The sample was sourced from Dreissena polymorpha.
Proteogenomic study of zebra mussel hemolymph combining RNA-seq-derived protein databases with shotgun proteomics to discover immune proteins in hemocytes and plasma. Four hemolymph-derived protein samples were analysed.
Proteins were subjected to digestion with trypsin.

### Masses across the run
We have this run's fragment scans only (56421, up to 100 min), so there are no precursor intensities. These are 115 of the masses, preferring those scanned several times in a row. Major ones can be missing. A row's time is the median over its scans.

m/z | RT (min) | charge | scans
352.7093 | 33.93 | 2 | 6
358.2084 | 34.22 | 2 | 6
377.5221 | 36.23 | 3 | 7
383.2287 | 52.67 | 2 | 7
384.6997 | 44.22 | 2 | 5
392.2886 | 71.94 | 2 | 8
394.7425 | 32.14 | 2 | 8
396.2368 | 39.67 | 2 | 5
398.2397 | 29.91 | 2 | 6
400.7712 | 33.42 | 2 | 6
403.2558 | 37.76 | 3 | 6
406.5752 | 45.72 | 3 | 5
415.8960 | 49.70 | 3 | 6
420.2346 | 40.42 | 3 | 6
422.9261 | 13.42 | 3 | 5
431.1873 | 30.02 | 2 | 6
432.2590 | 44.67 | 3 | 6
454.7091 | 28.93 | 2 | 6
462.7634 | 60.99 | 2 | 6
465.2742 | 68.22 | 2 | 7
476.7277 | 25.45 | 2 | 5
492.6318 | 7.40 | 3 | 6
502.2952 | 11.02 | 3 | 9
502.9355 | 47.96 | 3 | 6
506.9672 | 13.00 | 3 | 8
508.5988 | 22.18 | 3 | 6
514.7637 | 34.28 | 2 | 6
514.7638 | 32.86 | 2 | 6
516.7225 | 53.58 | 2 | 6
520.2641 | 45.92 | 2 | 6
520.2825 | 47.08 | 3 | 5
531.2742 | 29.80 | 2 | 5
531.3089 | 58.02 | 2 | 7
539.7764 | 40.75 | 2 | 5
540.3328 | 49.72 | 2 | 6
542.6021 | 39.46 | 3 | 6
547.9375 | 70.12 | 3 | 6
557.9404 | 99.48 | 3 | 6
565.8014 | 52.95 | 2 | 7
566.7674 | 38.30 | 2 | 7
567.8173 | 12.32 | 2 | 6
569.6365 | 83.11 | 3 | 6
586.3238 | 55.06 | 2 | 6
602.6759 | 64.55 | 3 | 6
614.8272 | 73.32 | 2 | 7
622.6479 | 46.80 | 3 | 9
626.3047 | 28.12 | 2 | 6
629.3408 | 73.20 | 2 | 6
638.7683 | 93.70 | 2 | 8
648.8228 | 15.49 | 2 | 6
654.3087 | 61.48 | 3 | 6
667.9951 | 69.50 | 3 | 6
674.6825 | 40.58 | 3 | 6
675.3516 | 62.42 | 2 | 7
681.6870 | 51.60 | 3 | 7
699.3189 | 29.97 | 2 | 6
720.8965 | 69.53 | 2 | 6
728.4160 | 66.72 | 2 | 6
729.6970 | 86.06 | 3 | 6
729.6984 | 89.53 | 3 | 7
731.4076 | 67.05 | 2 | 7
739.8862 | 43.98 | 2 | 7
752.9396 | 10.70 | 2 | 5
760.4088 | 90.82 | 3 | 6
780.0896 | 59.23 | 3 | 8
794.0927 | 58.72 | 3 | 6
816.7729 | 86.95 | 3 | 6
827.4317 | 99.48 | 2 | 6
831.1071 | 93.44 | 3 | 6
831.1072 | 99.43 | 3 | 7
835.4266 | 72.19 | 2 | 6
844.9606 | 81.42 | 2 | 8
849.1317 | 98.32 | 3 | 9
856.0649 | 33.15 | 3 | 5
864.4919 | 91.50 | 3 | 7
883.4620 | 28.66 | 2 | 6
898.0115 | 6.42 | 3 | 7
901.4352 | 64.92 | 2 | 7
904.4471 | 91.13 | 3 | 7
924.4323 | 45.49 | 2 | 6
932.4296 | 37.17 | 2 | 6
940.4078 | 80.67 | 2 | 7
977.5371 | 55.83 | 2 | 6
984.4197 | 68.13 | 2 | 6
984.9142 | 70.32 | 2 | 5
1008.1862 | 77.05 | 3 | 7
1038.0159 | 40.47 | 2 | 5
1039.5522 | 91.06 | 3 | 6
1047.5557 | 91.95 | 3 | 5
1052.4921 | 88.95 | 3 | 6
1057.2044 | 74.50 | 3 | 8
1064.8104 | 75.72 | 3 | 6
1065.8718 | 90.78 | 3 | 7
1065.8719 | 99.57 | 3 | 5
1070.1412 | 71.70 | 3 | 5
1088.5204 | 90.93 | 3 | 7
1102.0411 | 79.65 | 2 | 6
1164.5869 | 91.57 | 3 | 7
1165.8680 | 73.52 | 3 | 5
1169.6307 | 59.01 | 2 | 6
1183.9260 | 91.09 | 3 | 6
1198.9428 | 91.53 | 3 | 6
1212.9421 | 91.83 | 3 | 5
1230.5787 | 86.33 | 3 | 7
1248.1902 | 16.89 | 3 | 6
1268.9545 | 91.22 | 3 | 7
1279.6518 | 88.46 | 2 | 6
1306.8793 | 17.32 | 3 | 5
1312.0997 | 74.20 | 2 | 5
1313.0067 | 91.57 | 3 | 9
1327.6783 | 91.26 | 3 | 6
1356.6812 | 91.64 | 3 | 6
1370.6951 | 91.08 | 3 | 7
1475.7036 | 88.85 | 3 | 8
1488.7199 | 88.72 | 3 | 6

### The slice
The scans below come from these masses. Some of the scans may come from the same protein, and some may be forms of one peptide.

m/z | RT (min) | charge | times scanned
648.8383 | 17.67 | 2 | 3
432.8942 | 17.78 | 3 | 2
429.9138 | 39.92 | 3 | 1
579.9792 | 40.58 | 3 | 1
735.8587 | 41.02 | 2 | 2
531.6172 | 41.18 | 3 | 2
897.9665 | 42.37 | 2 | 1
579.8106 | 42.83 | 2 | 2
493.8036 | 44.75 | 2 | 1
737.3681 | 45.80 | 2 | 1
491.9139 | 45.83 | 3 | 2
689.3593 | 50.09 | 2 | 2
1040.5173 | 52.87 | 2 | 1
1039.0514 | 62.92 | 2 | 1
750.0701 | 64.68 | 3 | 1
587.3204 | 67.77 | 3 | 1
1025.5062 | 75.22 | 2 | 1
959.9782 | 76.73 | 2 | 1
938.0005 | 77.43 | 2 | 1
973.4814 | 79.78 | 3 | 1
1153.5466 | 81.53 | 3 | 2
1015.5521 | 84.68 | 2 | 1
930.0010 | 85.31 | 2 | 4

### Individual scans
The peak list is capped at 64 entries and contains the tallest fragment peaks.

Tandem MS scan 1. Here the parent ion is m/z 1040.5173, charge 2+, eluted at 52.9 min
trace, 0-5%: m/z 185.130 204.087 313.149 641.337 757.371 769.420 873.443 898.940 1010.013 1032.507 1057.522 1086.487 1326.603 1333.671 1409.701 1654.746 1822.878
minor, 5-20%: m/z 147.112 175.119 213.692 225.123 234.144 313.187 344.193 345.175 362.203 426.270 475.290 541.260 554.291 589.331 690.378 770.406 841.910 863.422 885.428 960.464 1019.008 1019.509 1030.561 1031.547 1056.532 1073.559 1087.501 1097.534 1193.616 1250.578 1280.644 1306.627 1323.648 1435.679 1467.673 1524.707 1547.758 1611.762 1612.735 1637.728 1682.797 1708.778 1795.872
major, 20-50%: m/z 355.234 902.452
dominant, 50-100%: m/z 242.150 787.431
Shortlist: unknown

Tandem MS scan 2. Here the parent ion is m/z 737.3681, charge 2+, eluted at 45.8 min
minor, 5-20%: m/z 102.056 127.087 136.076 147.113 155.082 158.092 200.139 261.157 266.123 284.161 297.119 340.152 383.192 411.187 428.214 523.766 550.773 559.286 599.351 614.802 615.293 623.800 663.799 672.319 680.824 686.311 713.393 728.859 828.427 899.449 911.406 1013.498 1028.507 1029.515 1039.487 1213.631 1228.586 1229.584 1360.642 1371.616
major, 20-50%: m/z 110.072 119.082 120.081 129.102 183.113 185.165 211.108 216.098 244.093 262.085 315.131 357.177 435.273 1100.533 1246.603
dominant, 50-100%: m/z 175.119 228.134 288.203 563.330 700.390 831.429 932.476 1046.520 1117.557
Shortlist:
1. LNEANTMHQFLR (99%)
Fragment assignments: 1046.520 (y8); 700.390 (y5); 228.134 (b2); 175.119 (y1); 1117.557 (y9); 932.476 (y7); 288.203 (y2); 831.429 (y6); 563.330 (y4); 357.177 (b3); 1246.603 (y10); 1100.533 (y9-17); 435.273 (y3); 110.072 (Imm-H); 244.093 (internal-NE); 211.108 (b2-17); 120.081 (Imm-F); 315.131 (internal-NEA); 216.098 (internal-NT); 559.286 (y9(2+)); 680.824 (y11(2+)); 728.859 (precursor-17(2+)); 200.139 (a2); 411.187 (b4-17); 340.152 (b3-17); 672.319 (y11-17(2+)); 297.119 (internal-NEA-18); 550.773 (y9-17(2+)); 623.800 (y10(2+)); 615.293 (y10-17(2+)); 428.214 (b4); 1360.642 (y11); 102.056 (Imm-E); 911.406 (b8); 1229.584 (y10-17); 1228.586 (y10-18); 523.766 (y8(2+)); 158.092 (y1-17); 614.802 (y10-18(2+)); 1028.507 (y8-18); 266.123 (internal-HQ)

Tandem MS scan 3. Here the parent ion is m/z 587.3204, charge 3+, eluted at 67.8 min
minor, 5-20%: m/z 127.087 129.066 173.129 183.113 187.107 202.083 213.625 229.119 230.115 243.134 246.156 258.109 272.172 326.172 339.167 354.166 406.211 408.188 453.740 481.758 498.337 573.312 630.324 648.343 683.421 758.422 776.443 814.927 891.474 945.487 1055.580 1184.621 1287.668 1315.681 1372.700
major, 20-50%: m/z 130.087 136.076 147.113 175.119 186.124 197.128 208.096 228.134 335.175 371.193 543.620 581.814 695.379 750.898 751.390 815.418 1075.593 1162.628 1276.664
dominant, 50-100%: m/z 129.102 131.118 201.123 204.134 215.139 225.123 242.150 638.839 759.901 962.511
Shortlist:
1. LQELNSIADRLTAMGK (99%)
Fragment assignments: 204.134 (y2); 242.150 (b2); 129.102 (y1-18); 962.511 (y9); 225.123 (b2-17); 201.123 (internal-SI); 638.839 (y12(2+)); 759.901 (y14(2+)); 215.139 (internal-LT); 695.379 (y13(2+)); 815.418 (y15-17(2+)); 147.113 (y1); 335.175 (y3); 197.128 (internal-LT-18); 1276.664 (y12); 1162.628 (y11); 751.390 (y14-17(2+)); 1075.593 (y10); 228.134 (internal-LN); 581.814 (y11(2+)); 130.087 (y1-17); 371.193 (b3); 186.124 (y2-18); 750.898 (y14-18(2+)); 406.211 (y4); 891.474 (y8); 630.324 (y12-17(2+)); 243.134 (internal-EL); 776.443 (y7); 258.109 (internal-QE); 173.129 (internal-SI-28); 183.113 (internal-SI-18); 481.758 (y9(2+)); 354.166 (b3-17); 945.487 (y9-17); 202.083 (internal-NS); 230.115 (internal-QE-28); 187.107 (y2-17); 814.927 (y15-18(2+))

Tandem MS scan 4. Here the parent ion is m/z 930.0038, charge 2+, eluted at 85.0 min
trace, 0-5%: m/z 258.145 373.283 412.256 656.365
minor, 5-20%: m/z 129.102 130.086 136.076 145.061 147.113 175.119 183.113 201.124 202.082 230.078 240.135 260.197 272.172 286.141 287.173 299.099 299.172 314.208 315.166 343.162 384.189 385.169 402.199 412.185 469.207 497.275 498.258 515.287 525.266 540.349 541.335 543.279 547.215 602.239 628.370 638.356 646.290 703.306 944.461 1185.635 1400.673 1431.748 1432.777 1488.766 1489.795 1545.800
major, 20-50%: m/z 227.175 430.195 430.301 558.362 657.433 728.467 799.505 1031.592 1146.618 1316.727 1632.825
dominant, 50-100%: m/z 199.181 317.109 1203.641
Shortlist:
1. LLSGGDLGDTMAAVQGLLK (99%)
Fragment assignments: 1203.641 (y12); 199.181 (a2); 317.109 (internal-SGGD); 799.505 (y8); 430.301 (y4); 227.175 (b2); 1031.592 (y10); 558.362 (y5); 728.467 (y7); 657.433 (y6); 1316.727 (y13); 1146.618 (y11); 1632.825 (y17); 543.279 (b6); 541.335 (y5-17); 260.197 (y2); 129.102 (y1-18); 525.266 (b6-18); 201.124 (internal-LS); 315.166 (internal-LSGG); 147.113 (y1); 230.078 (internal-GGD); 1488.766 (y15); 202.082 (internal-SGG); 1545.800 (y16); 299.172 (internal-AVQ); 1431.748 (y14); 314.208 (b3); 145.061 (internal-SG); 1185.635 (y12-18); 286.141 (internal-GDL); 130.086 (y1-17); 515.287 (a6); 240.135 (internal-LSG-18); 343.162 (internal-GGDL); 628.370 (a7); 183.113 (internal-LS-18); 638.356 (b7-18); 258.145 (internal-LSG); 412.256 (internal-QGLL); 373.283 (y3); 656.365 (b7)

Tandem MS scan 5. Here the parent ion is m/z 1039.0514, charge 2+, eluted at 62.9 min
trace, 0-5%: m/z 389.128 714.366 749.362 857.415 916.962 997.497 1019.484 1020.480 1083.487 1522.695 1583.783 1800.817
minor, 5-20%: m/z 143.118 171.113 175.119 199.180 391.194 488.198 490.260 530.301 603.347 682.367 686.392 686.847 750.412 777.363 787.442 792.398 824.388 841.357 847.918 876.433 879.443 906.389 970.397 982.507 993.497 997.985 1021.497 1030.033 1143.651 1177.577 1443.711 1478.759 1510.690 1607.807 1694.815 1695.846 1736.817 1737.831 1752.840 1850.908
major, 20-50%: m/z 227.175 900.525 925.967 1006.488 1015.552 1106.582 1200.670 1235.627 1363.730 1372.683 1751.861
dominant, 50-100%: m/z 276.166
Shortlist:
1. LLVGSEDYGKDLTGVQNLR (99%)
Fragment assignments: 1200.670 (y11); 227.175 (b2); 1015.552 (y9); 925.967 (y17(2+)); 1363.730 (y12); 900.525 (y8); 1751.861 (y16); 1478.759 (y13); 686.392 (y6); 876.433 (y16(2+)); 787.442 (y7); 199.180 (a2); 175.119 (y1); 1143.651 (y10); 530.301 (y4); 847.918 (y15(2+)); 1030.033 (precursor-18(2+)); 1850.908 (y17); 1607.807 (y14); 982.507 (y18(2+)); 1694.815 (y15); 1177.577 (b11); 682.367 (y12(2+)); 714.366 (b7); 389.128 (internal-GSED); 916.962 (y17-18(2+))
Probably co-isolated: GLEEGM(+15.99)AHEINEFIVDTR [z=2] - 171.113 (b2); 276.166 (y2); 391.194 (y3); 490.260 (y4); 603.347 (y5); 750.412 (y6); 970.397 (b9); 993.497 (y8); 1106.582 (y9); 1235.627 (y10); 1372.683 (y11); 1800.817 (b16)

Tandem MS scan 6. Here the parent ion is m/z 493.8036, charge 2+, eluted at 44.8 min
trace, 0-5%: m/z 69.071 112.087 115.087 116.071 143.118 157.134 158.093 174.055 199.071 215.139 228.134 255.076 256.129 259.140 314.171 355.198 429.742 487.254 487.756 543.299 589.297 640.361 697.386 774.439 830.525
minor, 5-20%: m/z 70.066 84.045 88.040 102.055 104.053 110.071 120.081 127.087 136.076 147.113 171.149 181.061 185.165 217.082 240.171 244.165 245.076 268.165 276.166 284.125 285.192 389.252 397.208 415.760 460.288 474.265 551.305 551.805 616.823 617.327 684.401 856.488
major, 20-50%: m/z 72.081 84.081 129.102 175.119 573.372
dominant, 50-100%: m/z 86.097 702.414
Shortlist: no peptide assigned

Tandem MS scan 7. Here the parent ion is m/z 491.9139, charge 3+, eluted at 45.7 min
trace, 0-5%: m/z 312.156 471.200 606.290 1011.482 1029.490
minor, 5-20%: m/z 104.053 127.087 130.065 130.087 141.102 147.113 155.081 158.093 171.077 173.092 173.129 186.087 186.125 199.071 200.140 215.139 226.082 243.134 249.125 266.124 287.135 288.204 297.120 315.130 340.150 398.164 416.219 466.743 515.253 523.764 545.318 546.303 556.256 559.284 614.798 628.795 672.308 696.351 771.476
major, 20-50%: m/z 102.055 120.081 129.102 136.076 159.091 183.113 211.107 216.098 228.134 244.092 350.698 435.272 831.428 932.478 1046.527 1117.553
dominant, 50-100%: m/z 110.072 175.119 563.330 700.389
Same neutral mass as scan 2, at another charge and at about the same time. Shared peaks include that scan's y4, y5, y6, y7, y8, y8(2+), y9 and y9(2+).
Shortlist:
1. LNEANTMHQFLR (99%)
Fragment assignments: 700.389 (y5); 175.119 (y1); 110.072 (Imm-H); 563.330 (y4); 120.081 (Imm-F); 831.428 (y6); 350.698 (y5(2+)); 244.092 (internal-NE); 1046.527 (y8); 435.272 (y3); 228.134 (b2); 932.478 (y7); 216.098 (internal-NT); 211.107 (b2-17); 102.055 (Imm-E); 1117.553 (y9); 226.082 (internal-NE-18); 559.284 (y9(2+)); 288.204 (y2); 614.798 (y10-18(2+)); 315.130 (internal-NEA); 546.303 (y4-17); 340.150 (b3-17); 466.743 (y7(2+)); 158.093 (y1-17); 515.253 (y8-17(2+)); 297.120 (internal-NEA-18); 523.764 (y8(2+)); 287.135 (internal-ANT); 672.308 (y11-17(2+)); 416.219 (y6(2+)); 104.053 (Imm-M); 266.124 (internal-HQ); 200.140 (a2); 545.318 (y4-18); 186.087 (internal-AN); 1029.490 (y8-17)

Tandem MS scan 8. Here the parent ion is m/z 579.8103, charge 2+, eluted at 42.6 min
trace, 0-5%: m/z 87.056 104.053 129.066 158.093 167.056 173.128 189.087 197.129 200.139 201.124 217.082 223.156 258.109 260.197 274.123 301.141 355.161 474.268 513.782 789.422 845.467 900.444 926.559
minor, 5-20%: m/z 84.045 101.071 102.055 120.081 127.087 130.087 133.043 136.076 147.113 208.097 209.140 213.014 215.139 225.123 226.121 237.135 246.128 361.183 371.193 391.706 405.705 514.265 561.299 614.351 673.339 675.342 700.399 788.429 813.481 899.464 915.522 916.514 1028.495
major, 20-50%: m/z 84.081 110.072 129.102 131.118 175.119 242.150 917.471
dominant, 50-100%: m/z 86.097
Compared with scan 3, the neutral mass is about 601.33 Da lighter. Recurring here: scan 3's b2 and b3. Moved by the same mass: scan 3's y9 to 361.183 (y3 here), y10 to 474.268 (y4 here), y11 to 561.299 (y5 here), y12 to 675.342 (y6 here).
Shortlist:
1. LQELNSIADR (99%)
Fragment assignments: 86.097 (Imm-L/I); 917.471 (y8); 175.119 (y1); 242.150 (b2); 788.429 (y7); 675.342 (y6); 225.123 (b2-17); 371.193 (b3); 561.299 (y5); 514.265 (y9-18(2+)); 84.045 (Imm-E-18); 1028.495 (y9-17); 361.183 (y3); 102.055 (Imm-E); 101.071 (Imm-Q); 899.464 (y8-18); 474.268 (y4); 258.109 (internal-QE); 900.444 (y8-17); 158.093 (y1-17); 173.128 (internal-SI-28); 201.124 (internal-SI); 87.056 (Imm-N)

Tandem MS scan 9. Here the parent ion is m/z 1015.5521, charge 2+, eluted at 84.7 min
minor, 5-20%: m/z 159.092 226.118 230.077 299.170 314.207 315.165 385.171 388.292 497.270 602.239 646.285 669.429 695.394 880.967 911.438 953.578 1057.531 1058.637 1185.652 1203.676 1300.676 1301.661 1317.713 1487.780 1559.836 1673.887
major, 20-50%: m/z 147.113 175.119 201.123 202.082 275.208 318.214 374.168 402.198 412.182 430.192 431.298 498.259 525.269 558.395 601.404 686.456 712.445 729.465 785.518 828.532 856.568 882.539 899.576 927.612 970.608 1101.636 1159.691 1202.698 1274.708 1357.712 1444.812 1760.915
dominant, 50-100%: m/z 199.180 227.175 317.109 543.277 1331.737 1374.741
Relative to scan 4, this peptide measures about 171.10 Da heavier. The peaks in common include scan 4's b2, b3, b6 and y1. Moved by the same mass: scan 4's y2 to 431.298 (y3 here), y4 to 601.404 (y5 here), y5 to 729.465 (y6 here), y6 to 828.532 (y7 here), y7 to 899.576 (y8 here).
Shortlist:
1. LLSGGDLGDTMAAVQGLLK(+43.01)K (90%)
Fragment assignments: 199.180 (a2); 317.109 (internal-SGGD); 1374.741 (y13); 227.175 (b2); 543.277 (b6); 601.404 (y5); 729.465 (y6); 970.608 (y9); 318.214 (y2); 1357.712 (y13-17); 899.576 (y8); 525.269 (b6-18); 712.445 (y6-17); 1202.698 (y11); 828.532 (y7); 431.298 (y3); 201.123 (internal-LS); 1101.636 (y10); 202.082 (internal-SGG); 882.539 (y8-17); 147.113 (y1); 1185.652 (y11-17); 1317.713 (y12); 230.077 (internal-GGD); 953.578 (y9-17); 315.165 (internal-LSGG); 314.207 (b3); 1300.676 (y12-17); 1301.661 (b14); 299.170 (internal-AVQ); 911.438 (b10-18)

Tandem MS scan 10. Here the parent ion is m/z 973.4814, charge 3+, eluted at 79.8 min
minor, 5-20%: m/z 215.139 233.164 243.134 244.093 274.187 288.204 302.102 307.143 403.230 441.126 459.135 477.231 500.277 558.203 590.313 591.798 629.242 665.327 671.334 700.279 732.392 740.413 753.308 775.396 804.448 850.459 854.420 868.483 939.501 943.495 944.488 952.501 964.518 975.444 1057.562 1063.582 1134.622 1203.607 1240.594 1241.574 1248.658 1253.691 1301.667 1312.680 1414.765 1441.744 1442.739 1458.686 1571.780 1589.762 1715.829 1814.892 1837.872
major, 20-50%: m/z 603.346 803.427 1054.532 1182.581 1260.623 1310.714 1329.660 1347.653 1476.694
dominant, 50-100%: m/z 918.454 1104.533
Shortlist:
1. IRDLNQQADQFIESGVWDAESIEVR (99%)
Fragment assignments: 1104.533 (y9); 918.454 (y8); 803.427 (y7); 1347.653 (y12); 1260.623 (y11); 1476.694 (y13); 1054.532 (b9); 1329.660 (b11); 1182.581 (b10); 603.346 (y5); 274.187 (y2); 1442.739 (b12); 732.392 (y6); 1203.607 (y10); 665.327 (b11(2+)); 477.231 (internal-FIES); 243.134 (internal-IE); 1571.780 (b13); 1301.667 (a11); 939.501 (b8); 403.230 (y3); 215.139 (internal-IE-28); 1458.686 (y13-18); 740.413 (b6); 244.093 (internal-DQ); 1715.829 (b15); 850.459 (b7-18); 591.798 (b10(2+)); 1814.892 (b16)

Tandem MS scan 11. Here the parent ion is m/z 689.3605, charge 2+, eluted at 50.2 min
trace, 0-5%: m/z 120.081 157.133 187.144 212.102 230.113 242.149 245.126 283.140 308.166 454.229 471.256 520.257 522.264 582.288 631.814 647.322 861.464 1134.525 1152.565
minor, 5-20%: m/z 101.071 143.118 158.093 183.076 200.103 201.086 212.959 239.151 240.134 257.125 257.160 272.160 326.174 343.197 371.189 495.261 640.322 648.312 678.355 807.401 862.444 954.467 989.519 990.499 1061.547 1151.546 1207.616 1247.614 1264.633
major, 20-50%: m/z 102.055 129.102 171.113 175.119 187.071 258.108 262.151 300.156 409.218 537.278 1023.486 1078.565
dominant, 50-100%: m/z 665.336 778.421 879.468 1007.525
Shortlist:
1. LGEAQTLQQFSR (99%)
Fragment assignments: 879.468 (y7); 1007.525 (y8); 778.421 (y6); 665.336 (y5); 171.113 (b2); 1078.565 (y9); 300.156 (b3); 258.108 (internal-GEA); 537.278 (y4); 175.119 (y1); 187.071 (internal-GE); 102.055 (Imm-E); 409.218 (y3); 262.151 (y2); 200.103 (internal-AQ); 990.499 (y8-17); 1264.633 (y11); 201.086 (internal-EA); 371.189 (b4); 101.071 (Imm-Q); 648.312 (y5-17); 343.197 (a4); 143.118 (a2); 495.261 (y8-18(2+)); 989.519 (y8-18); 257.125 (internal-QQ); 862.444 (y7-17); 183.076 (internal-EA-18); 272.160 (a3); 1207.616 (y10); 158.093 (y1-17); 120.081 (Imm-F); 212.102 (internal-QT-18); 582.288 (b6-18); 242.149 (internal-LQ); 245.126 (y2-17); 471.256 (internal-QTLQ); 861.464 (y7-18); 230.113 (internal-QT); 647.322 (y5-18)

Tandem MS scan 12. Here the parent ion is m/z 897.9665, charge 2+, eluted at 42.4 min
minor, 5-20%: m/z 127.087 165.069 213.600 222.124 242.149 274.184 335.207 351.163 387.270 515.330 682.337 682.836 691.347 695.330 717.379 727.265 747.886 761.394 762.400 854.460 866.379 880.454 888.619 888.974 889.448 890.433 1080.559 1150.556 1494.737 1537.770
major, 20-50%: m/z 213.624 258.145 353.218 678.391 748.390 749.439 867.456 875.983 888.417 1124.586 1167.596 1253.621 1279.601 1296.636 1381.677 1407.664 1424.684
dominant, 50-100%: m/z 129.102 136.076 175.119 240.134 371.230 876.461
Shortlist:
1. EKIQESC(+57.02)K(+43.01)AYQLVR (90%)
Fragment assignments: 240.134 (b2-18); 175.119 (y1); 136.076 (Imm-Y); 371.230 (b3); 749.439 (y6); 1167.596 (y9); 1407.664 (y11-17); 353.218 (b3-18); 1424.684 (y11); 1296.636 (y10); 258.145 (b2); 678.391 (y5); 1279.601 (y10-17); 1150.556 (y9-17); 515.330 (y4); 888.974 (precursor-18(2+)); 1537.770 (y12); 889.448 (precursor-17(2+)); 387.270 (y3); 1080.559 (y8); 242.149 (internal-IQ); 274.184 (y2)

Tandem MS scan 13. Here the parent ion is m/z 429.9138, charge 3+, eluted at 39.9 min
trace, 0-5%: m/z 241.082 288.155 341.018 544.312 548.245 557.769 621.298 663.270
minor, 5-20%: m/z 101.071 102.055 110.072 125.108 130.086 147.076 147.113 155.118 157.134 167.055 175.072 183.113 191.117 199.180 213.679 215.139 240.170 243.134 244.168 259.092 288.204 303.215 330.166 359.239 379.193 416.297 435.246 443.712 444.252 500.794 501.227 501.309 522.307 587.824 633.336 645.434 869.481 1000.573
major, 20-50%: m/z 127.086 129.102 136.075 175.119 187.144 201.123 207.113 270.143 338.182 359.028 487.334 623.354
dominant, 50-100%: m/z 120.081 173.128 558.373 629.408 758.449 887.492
Shortlist:
1. LSSLEEAAALRK (99%)
Fragment assignments: 173.128 (a2); 629.408 (y6); 887.492 (y8); 758.449 (y7); 558.373 (y5); 201.123 (b2); 487.334 (y4); 270.143 (b3-18); 129.102 (y1-18); 147.113 (y1); 215.139 (internal-LE-28); 102.055 (Imm-E); 416.297 (y3); 243.134 (internal-LE); 435.246 (y8-18(2+)); 130.086 (y1-17); 869.481 (y8-18); 175.072 (internal-SS); 587.824 (y11(2+)); 244.168 (y4(2+)); 259.092 (internal-EE); 183.113 (b2-18); 303.215 (y2); 330.166 (internal-SLE); 147.076 (internal-SS-28); 444.252 (y8(2+)); 500.794 (y9(2+)); 1000.573 (y9); 241.082 (internal-EE-18); 288.155 (b3); 544.312 (y10(2+))

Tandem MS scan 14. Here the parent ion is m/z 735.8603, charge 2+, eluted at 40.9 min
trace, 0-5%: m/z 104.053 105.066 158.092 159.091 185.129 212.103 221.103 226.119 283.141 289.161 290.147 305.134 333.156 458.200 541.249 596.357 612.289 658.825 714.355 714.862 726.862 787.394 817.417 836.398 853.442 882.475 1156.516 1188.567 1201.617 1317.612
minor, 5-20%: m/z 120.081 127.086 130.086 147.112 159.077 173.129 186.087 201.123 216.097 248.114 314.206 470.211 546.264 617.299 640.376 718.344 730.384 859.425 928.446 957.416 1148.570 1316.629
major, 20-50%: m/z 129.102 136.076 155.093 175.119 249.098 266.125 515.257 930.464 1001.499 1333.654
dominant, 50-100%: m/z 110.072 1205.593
Shortlist:
1. HQGFAAELAANADR (99%)
Fragment assignments: 110.072 (Imm-H); 1205.593 (y12); 266.125 (b2); 175.119 (y1); 249.098 (b2-17); 930.464 (y9); 1001.499 (y10); 1333.654 (y13); 730.384 (y7); 859.425 (y8); 120.081 (Imm-F); 248.114 (b2-18); 617.299 (y6); 1148.570 (y11); 1316.629 (y13-17); 546.264 (y5); 470.211 (b4); 186.087 (internal-QG); 185.129 (internal-LA); 305.134 (b3-18); 1188.567 (y12-17); 158.092 (y1-17); 612.289 (b6); 333.156 (internal-QGF); 541.249 (b5); 836.398 (b8-18); 458.200 (y4-17); 290.147 (y2)

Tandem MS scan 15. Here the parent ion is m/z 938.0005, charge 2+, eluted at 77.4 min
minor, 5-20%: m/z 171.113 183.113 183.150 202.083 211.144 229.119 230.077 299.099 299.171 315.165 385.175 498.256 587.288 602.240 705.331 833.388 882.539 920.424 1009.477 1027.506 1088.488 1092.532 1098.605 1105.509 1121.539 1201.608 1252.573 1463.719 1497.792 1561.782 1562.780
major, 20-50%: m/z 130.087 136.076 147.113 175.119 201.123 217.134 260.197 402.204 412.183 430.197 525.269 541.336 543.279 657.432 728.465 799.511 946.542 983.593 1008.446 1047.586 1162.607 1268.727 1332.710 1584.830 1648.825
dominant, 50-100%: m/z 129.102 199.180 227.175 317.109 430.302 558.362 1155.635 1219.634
Against scan 4, this peptide measures about 15.99 Da heavier. Shared peaks include scan 4's b6, y1, y2, y4, y5, y6, y7 and y8. Moved by the same mass: that scan's y10 to 1047.586, y11 to 1162.607, y12 to 1219.634, y13 to 1332.710, y16 to 1561.782.
Shortlist:
1. LLSGGDLGDTM(+15.99)AAVQGLLK (99%)
Fragment assignments: 199.180 (a2); 1219.634 (y12); 1155.635 (y12-64); 317.109 (internal-SGGD); 227.175 (b2); 129.102 (y1-18); 430.302 (y4); 558.362 (y5); 1047.586 (y10); 543.279 (b6); 799.511 (y8); 657.432 (y6); 728.465 (y7); 147.113 (y1); 260.197 (y2); 1162.607 (y11); 983.593 (y10-64); 541.336 (y5-17); 201.123 (internal-LS); 946.542 (y9); 1332.710 (y13); 1268.727 (y13-64); 1584.830 (y17-64); 525.269 (b6-18); 1648.825 (y17); 130.087 (y1-17); 315.165 (internal-LSGG); 299.171 (internal-AVQ); 230.077 (internal-GGD); 882.539 (y9-64); 1562.780 (y16 iso1); 202.083 (internal-SGG); 1201.608 (y12-18); 229.119 (internal-DL); 1497.792 (y16-64); 183.113 (internal-LS-18); 1561.782 (y16); 171.113 (internal-LG)

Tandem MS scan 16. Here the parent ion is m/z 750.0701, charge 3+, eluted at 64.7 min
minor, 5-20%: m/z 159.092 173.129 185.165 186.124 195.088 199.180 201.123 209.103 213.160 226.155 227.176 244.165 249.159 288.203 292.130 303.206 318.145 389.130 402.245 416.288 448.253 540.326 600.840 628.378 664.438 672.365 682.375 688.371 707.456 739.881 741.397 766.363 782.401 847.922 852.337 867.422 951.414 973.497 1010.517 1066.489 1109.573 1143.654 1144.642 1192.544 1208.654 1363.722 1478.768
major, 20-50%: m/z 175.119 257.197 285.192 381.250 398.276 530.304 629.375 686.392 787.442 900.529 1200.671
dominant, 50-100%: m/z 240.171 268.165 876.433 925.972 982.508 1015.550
Relative to scan 5, the neutral mass is about 171.10 Da heavier. Recurring here: that scan's y11, y12, y12(2+), y13, y15(2+), y16(2+), y17(2+) and y18(2+). Shifted by that mass: that scan's b2 to 398.276 (b3 here).
Shortlist:
1. K(+43.01)LLVGSEDYGKDLTGVQNLR (80%)
2. (+43.01)-KLLVGSEDYGKDLTGVQNLR (5%)
Fragment assignments (best match): 240.171 (b4-18(2+)); 268.165 (b2-17); 876.433 (y16(2+)); 1015.550 (y9); 925.972 (y17(2+)); 982.508 (y18(2+)); 787.442 (y7); 686.392 (y6); 1200.671 (y11); 285.192 (b2); 381.250 (b3-17); 257.197 (a2); 900.529 (y8); 175.119 (y1); 398.276 (b3); 629.375 (y5); 530.304 (y4); 185.165 (internal-LV-28); 682.375 (y12(2+)); 1143.654 (y10); 1363.722 (y12); 288.203 (y2); 186.124 (internal-GK); 389.130 (internal-GSED); 867.422 (y16-18(2+)); 1478.768 (y13); 847.922 (y15(2+)); 973.497 (y18-18(2+)); 213.160 (internal-LV); 739.881 (y13(2+)); 600.840 (y11(2+)); 402.245 (y3); 199.180 (internal-LL-28); 227.176 (internal-LL)

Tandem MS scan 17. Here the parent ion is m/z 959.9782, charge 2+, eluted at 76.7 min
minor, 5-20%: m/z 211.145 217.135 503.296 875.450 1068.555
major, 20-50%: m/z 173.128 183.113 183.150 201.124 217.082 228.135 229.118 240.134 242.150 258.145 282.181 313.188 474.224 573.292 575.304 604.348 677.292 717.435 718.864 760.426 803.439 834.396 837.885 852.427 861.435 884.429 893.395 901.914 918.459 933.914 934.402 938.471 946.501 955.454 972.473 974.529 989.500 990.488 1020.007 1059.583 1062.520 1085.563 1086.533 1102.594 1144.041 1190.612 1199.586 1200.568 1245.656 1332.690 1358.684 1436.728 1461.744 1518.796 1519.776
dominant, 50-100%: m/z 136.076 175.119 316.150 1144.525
Shortlist: not identified

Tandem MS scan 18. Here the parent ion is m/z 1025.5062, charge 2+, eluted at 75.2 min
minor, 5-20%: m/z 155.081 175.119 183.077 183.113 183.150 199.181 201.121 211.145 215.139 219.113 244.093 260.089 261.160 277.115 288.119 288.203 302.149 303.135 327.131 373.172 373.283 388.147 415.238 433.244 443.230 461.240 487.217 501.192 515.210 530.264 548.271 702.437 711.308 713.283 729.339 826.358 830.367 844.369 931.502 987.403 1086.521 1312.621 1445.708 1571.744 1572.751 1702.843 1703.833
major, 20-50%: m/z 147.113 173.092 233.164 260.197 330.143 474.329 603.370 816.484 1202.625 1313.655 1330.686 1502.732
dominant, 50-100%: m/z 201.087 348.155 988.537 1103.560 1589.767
Shortlist:
1. EAFLSGDQVDGDNVETLIK (99%)
Fragment assignments: 201.087 (b2); 1103.560 (y10); 348.155 (b3); 1589.767 (y15); 988.537 (y9); 1502.732 (y14); 1202.625 (y11); 474.329 (y4); 603.370 (y5); 233.164 (internal-FL-28); 816.484 (y7); 330.143 (b3-18); 1313.655 (y12-17); 260.197 (y2); 173.092 (a2); 147.113 (y1); 1330.686 (y12); 183.077 (b2-18); 530.264 (b5-18); 1445.708 (y13); 388.147 (internal-SGDQ); 373.283 (y3); 261.160 (internal-FL); 443.230 (b4-18); 244.093 (internal-DQ); 260.089 (internal-SGD); 1572.751 (y15-17); 1571.744 (y15-18); 931.502 (y8); 215.139 (internal-TL); 461.240 (b4); 433.244 (a4); 702.437 (y6); 373.172 (internal-LSGD); 1703.833 (y16 iso1); 219.113 (internal-AF); 548.271 (b5); 1702.843 (y16); 830.367 (b8-18)

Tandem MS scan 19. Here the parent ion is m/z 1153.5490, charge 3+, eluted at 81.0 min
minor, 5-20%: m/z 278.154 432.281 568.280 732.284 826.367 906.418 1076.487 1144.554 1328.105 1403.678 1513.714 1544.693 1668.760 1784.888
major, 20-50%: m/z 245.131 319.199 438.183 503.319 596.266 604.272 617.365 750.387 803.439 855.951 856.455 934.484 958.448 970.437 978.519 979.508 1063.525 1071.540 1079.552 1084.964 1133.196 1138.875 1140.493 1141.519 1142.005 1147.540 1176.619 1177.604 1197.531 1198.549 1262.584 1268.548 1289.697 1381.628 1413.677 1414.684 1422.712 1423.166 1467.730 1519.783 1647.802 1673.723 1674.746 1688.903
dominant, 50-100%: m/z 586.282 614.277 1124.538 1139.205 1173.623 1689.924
Shortlist:
1. LMMTHPDQGEQIYEHQTEILEMWNALTAK selected as M+1 (99%)
Fragment assignments: 586.282 (a5); 614.277 (b5); 319.199 (y3); 1176.619 (y10); 1063.525 (y9); 1147.540 (precursor-17(3+)); 1141.519 (b19(2+)); 1519.783 (y13); 1262.584 (b21(2+)); 1673.723 (b14); 596.266 (b5-18); 1268.548 (b11); 934.484 (y8); 1289.697 (y11); 617.365 (y6); 1381.628 (b12); 245.131 (b2); 503.319 (y5); 803.439 (y7); 1084.964 (b18(2+)); 1413.677 (y24-18(2+)); 1140.493 (b10); 432.281 (y4); 1328.105 (b22(2+)); 826.367 (b7); 1544.693 (b13); 1784.888 (y15)

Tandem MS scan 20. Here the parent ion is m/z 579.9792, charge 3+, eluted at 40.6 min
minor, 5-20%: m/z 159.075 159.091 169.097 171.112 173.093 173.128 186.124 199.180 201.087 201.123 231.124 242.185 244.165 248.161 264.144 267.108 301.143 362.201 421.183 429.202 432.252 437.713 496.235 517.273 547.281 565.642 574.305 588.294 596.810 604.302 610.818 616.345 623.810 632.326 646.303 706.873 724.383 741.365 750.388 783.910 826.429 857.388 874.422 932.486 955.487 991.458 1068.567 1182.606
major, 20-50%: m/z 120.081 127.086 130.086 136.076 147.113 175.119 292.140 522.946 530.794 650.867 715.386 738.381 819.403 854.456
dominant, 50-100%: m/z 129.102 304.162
Shortlist:
1. K(+43.01)HEGLERDLAALNTK (85%)
Fragment assignments: 129.102 (y1-18); 522.946 (y14(3+)); 292.140 (b2-17); 715.386 (y13(2+)); 147.113 (y1); 650.867 (y12(2+)); 130.086 (y1-17); 248.161 (y2); 574.305 (precursor-17(3+)); 783.910 (y14(2+)); 173.093 (y3-17(2+)); 991.458 (b8-17); 362.201 (y3); 588.294 (b10-17(2+)); 623.810 (b11-17(2+)); 421.183 (b3-17); 706.873 (y13-17(2+)); 596.810 (b10(2+)); 632.326 (b11(2+)); 496.235 (b8-17(2+))

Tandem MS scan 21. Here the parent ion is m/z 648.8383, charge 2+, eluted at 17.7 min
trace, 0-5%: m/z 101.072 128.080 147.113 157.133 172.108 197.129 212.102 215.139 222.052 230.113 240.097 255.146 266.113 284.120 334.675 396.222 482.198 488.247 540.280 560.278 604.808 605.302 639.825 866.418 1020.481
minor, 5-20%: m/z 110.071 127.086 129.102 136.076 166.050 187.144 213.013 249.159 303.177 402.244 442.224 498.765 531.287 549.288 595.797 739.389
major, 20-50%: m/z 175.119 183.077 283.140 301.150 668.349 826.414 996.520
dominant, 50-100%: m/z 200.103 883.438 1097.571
Shortlist:
1. AQTLGSAHEVQR (99%)
Fragment assignments: 883.438 (y8); 200.103 (b2); 1097.571 (y10); 996.520 (y9); 301.150 (b3); 826.414 (y7); 183.077 (b2-17); 668.349 (y5); 283.140 (b3-18); 175.119 (y1); 498.765 (y9(2+)); 739.389 (y6); 531.287 (y4); 187.144 (internal-TL-28); 442.224 (y8(2+)); 549.288 (y10(2+)); 402.244 (y3); 110.071 (Imm-H); 303.177 (y2); 212.102 (internal-QT-18); 604.808 (y11-17(2+)); 639.825 (precursor-18(2+)); 284.120 (b3-17); 540.280 (b6-18); 197.129 (internal-TL-18); 215.139 (internal-TL); 866.418 (y8-17); 396.222 (b4-18); 172.108 (a2); 230.113 (internal-QT); 101.072 (Imm-Q)

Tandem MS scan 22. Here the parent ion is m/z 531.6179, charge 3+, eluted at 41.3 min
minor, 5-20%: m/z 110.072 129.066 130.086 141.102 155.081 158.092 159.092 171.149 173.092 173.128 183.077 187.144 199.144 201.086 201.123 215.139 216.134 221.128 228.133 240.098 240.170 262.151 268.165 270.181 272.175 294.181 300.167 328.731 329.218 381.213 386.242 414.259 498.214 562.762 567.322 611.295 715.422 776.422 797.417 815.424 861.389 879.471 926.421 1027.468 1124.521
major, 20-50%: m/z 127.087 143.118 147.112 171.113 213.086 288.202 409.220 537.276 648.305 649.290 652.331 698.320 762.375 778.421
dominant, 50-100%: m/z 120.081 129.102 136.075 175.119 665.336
Against scan 11, this peptide measures about 215.13 Da heavier. Shared peaks include that scan's y1, y2, y3, y4, y5, y6 and y7. Shifted by that mass: that scan's b2 to 386.242 (b4 here).
Shortlist:
1. SKLGEAQTLQQFSR (99%)
Fragment assignments: 665.336 (y5); 120.081 (Imm-F); 175.119 (y1); 537.276 (y4); 409.220 (y3); 648.305 (y5-17); 778.421 (y6); 879.471 (y7); 262.151 (y2); 797.417 (b8-18); 216.134 (b2); 158.092 (y1-17); 386.242 (b4); 815.424 (b8); 329.218 (b3)

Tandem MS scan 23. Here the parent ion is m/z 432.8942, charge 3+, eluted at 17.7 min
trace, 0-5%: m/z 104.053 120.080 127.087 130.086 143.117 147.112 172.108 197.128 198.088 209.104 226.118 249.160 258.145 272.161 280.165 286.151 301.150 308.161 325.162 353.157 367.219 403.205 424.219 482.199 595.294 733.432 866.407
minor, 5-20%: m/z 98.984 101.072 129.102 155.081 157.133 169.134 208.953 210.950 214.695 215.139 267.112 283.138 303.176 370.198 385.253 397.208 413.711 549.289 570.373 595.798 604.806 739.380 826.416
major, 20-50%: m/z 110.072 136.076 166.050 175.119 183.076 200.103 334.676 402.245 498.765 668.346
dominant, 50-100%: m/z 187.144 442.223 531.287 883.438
The same neutral mass as scan 21, at another charge and at about the same time. The peaks in common include that scan's y4, y5, y6, y7, y8, y8(2+), y9(2+) and y10(2+).
Shortlist:
1. AQTLGSAHEVQR (99%)
Fragment assignments: 187.144 (internal-TL-28); 883.438 (y8); 442.223 (y8(2+)); 531.287 (y4); 334.676 (y5(2+)); 668.346 (y5); 110.072 (Imm-H); 183.076 (b2-17); 200.103 (b2); 402.245 (y3); 175.119 (y1); 498.765 (y9(2+)); 826.416 (y7); 739.380 (y6); 413.711 (y7(2+)); 101.072 (Imm-Q); 215.139 (internal-TL); 303.176 (y2); 370.198 (y6(2+)); 549.289 (y10(2+)); 604.806 (y11-17(2+)); 397.208 (b4-17); 283.138 (b3-18); 197.128 (internal-TL-18); 301.150 (b3); 209.104 (internal-AH); 353.157 (internal-GSAH); 272.161 (internal-TLG); 286.151 (y2-17); 866.407 (y8-17); 258.145 (internal-LGS); 172.108 (a2)

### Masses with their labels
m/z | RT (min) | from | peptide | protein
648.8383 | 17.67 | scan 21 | AQTLGSAHEVQR | SH3 domain-containing protein (A0A9D3XYY4)
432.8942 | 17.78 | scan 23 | AQTLGSAHEVQR | SH3 domain-containing protein (A0A9D3XYY4)
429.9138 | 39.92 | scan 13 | LSSLEEAAALRK | SH3 domain-containing protein (A0A9D3XYY4)
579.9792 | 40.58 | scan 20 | K(+43.01)HEGLERDLAALNTK | SH3 domain-containing protein (A0A9D3XYY4)
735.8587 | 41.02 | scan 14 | HQGFAAELAANADR | SH3 domain-containing protein (A0A9D3XYY4)
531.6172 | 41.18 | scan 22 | SKLGEAQTLQQFSR | SH3 domain-containing protein (A0A9D3XYY4)
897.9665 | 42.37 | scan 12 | EKIQESC(+57.02)K(+43.01)AYQLVR | SH3 domain-containing protein (A0A9D3XYY4)
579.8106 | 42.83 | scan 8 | LQELNSIADR | SH3 domain-containing protein (A0A9D3XYY4)
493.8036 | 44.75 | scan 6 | unlabelled | -
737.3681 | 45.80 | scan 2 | LNEANTMHQFLR | SH3 domain-containing protein (A0A9D3XYY4)
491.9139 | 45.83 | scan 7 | LNEANTMHQFLR | SH3 domain-containing protein (A0A9D3XYY4)
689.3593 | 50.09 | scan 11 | LGEAQTLQQFSR | SH3 domain-containing protein (A0A9D3XYY4)
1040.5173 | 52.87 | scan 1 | unlabelled | -
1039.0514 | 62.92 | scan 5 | LLVGSEDYGKDLTGVQNLR | SH3 domain-containing protein (A0A9D3XYY4)
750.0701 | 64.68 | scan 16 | K(+43.01)LLVGSEDYGKDLTGVQNLR (site uncertain) | SH3 domain-containing protein (A0A9D3XYY4)
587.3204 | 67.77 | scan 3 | LQELNSIADRLTAMGK | SH3 domain-containing protein (A0A9D3XYY4)
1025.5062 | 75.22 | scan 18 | EAFLSGDQVDGDNVETLIK | SH3 domain-containing protein (A0A9D3XYY4)
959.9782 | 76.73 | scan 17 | unlabelled | -
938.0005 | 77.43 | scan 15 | LLSGGDLGDTM(+15.99)AAVQGLLK | SH3 domain-containing protein (A0A9D3XYY4)
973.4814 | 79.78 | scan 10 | IRDLNQQADQFIESGVWDAESIEVR | SH3 domain-containing protein (A0A9D3XYY4)
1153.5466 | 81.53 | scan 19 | LMMTHPDQGEQIYEHQTEILEMWNALTAK selected as M+1 | SH3 domain-containing protein (A0A9D3XYY4)
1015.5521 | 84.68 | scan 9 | LLSGGDLGDTMAAVQGLLK(+43.01)K | SH3 domain-containing protein (A0A9D3XYY4)
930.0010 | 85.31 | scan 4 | LLSGGDLGDTMAAVQGLLK | SH3 domain-containing protein (A0A9D3XYY4)

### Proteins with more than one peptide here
- Scans 2, 3, 4, 5, 7, 8, 9, 10, 11, 12, 13, 14, 15, 16, 18, 19, 20, 21, 22 and 23: 17 peptides of SH3 domain-containing protein (DPMN_194384, A0A9D3XYY4). These scans cover residues 675-688, 737-752, 781-792, 829-843, 854-882, 1118-1136, 1196-1209, 1243-1256, 1365-1389, 1411-1422, 1435-1454, 1543-1562 and 1609-1620 of its 1925 residues.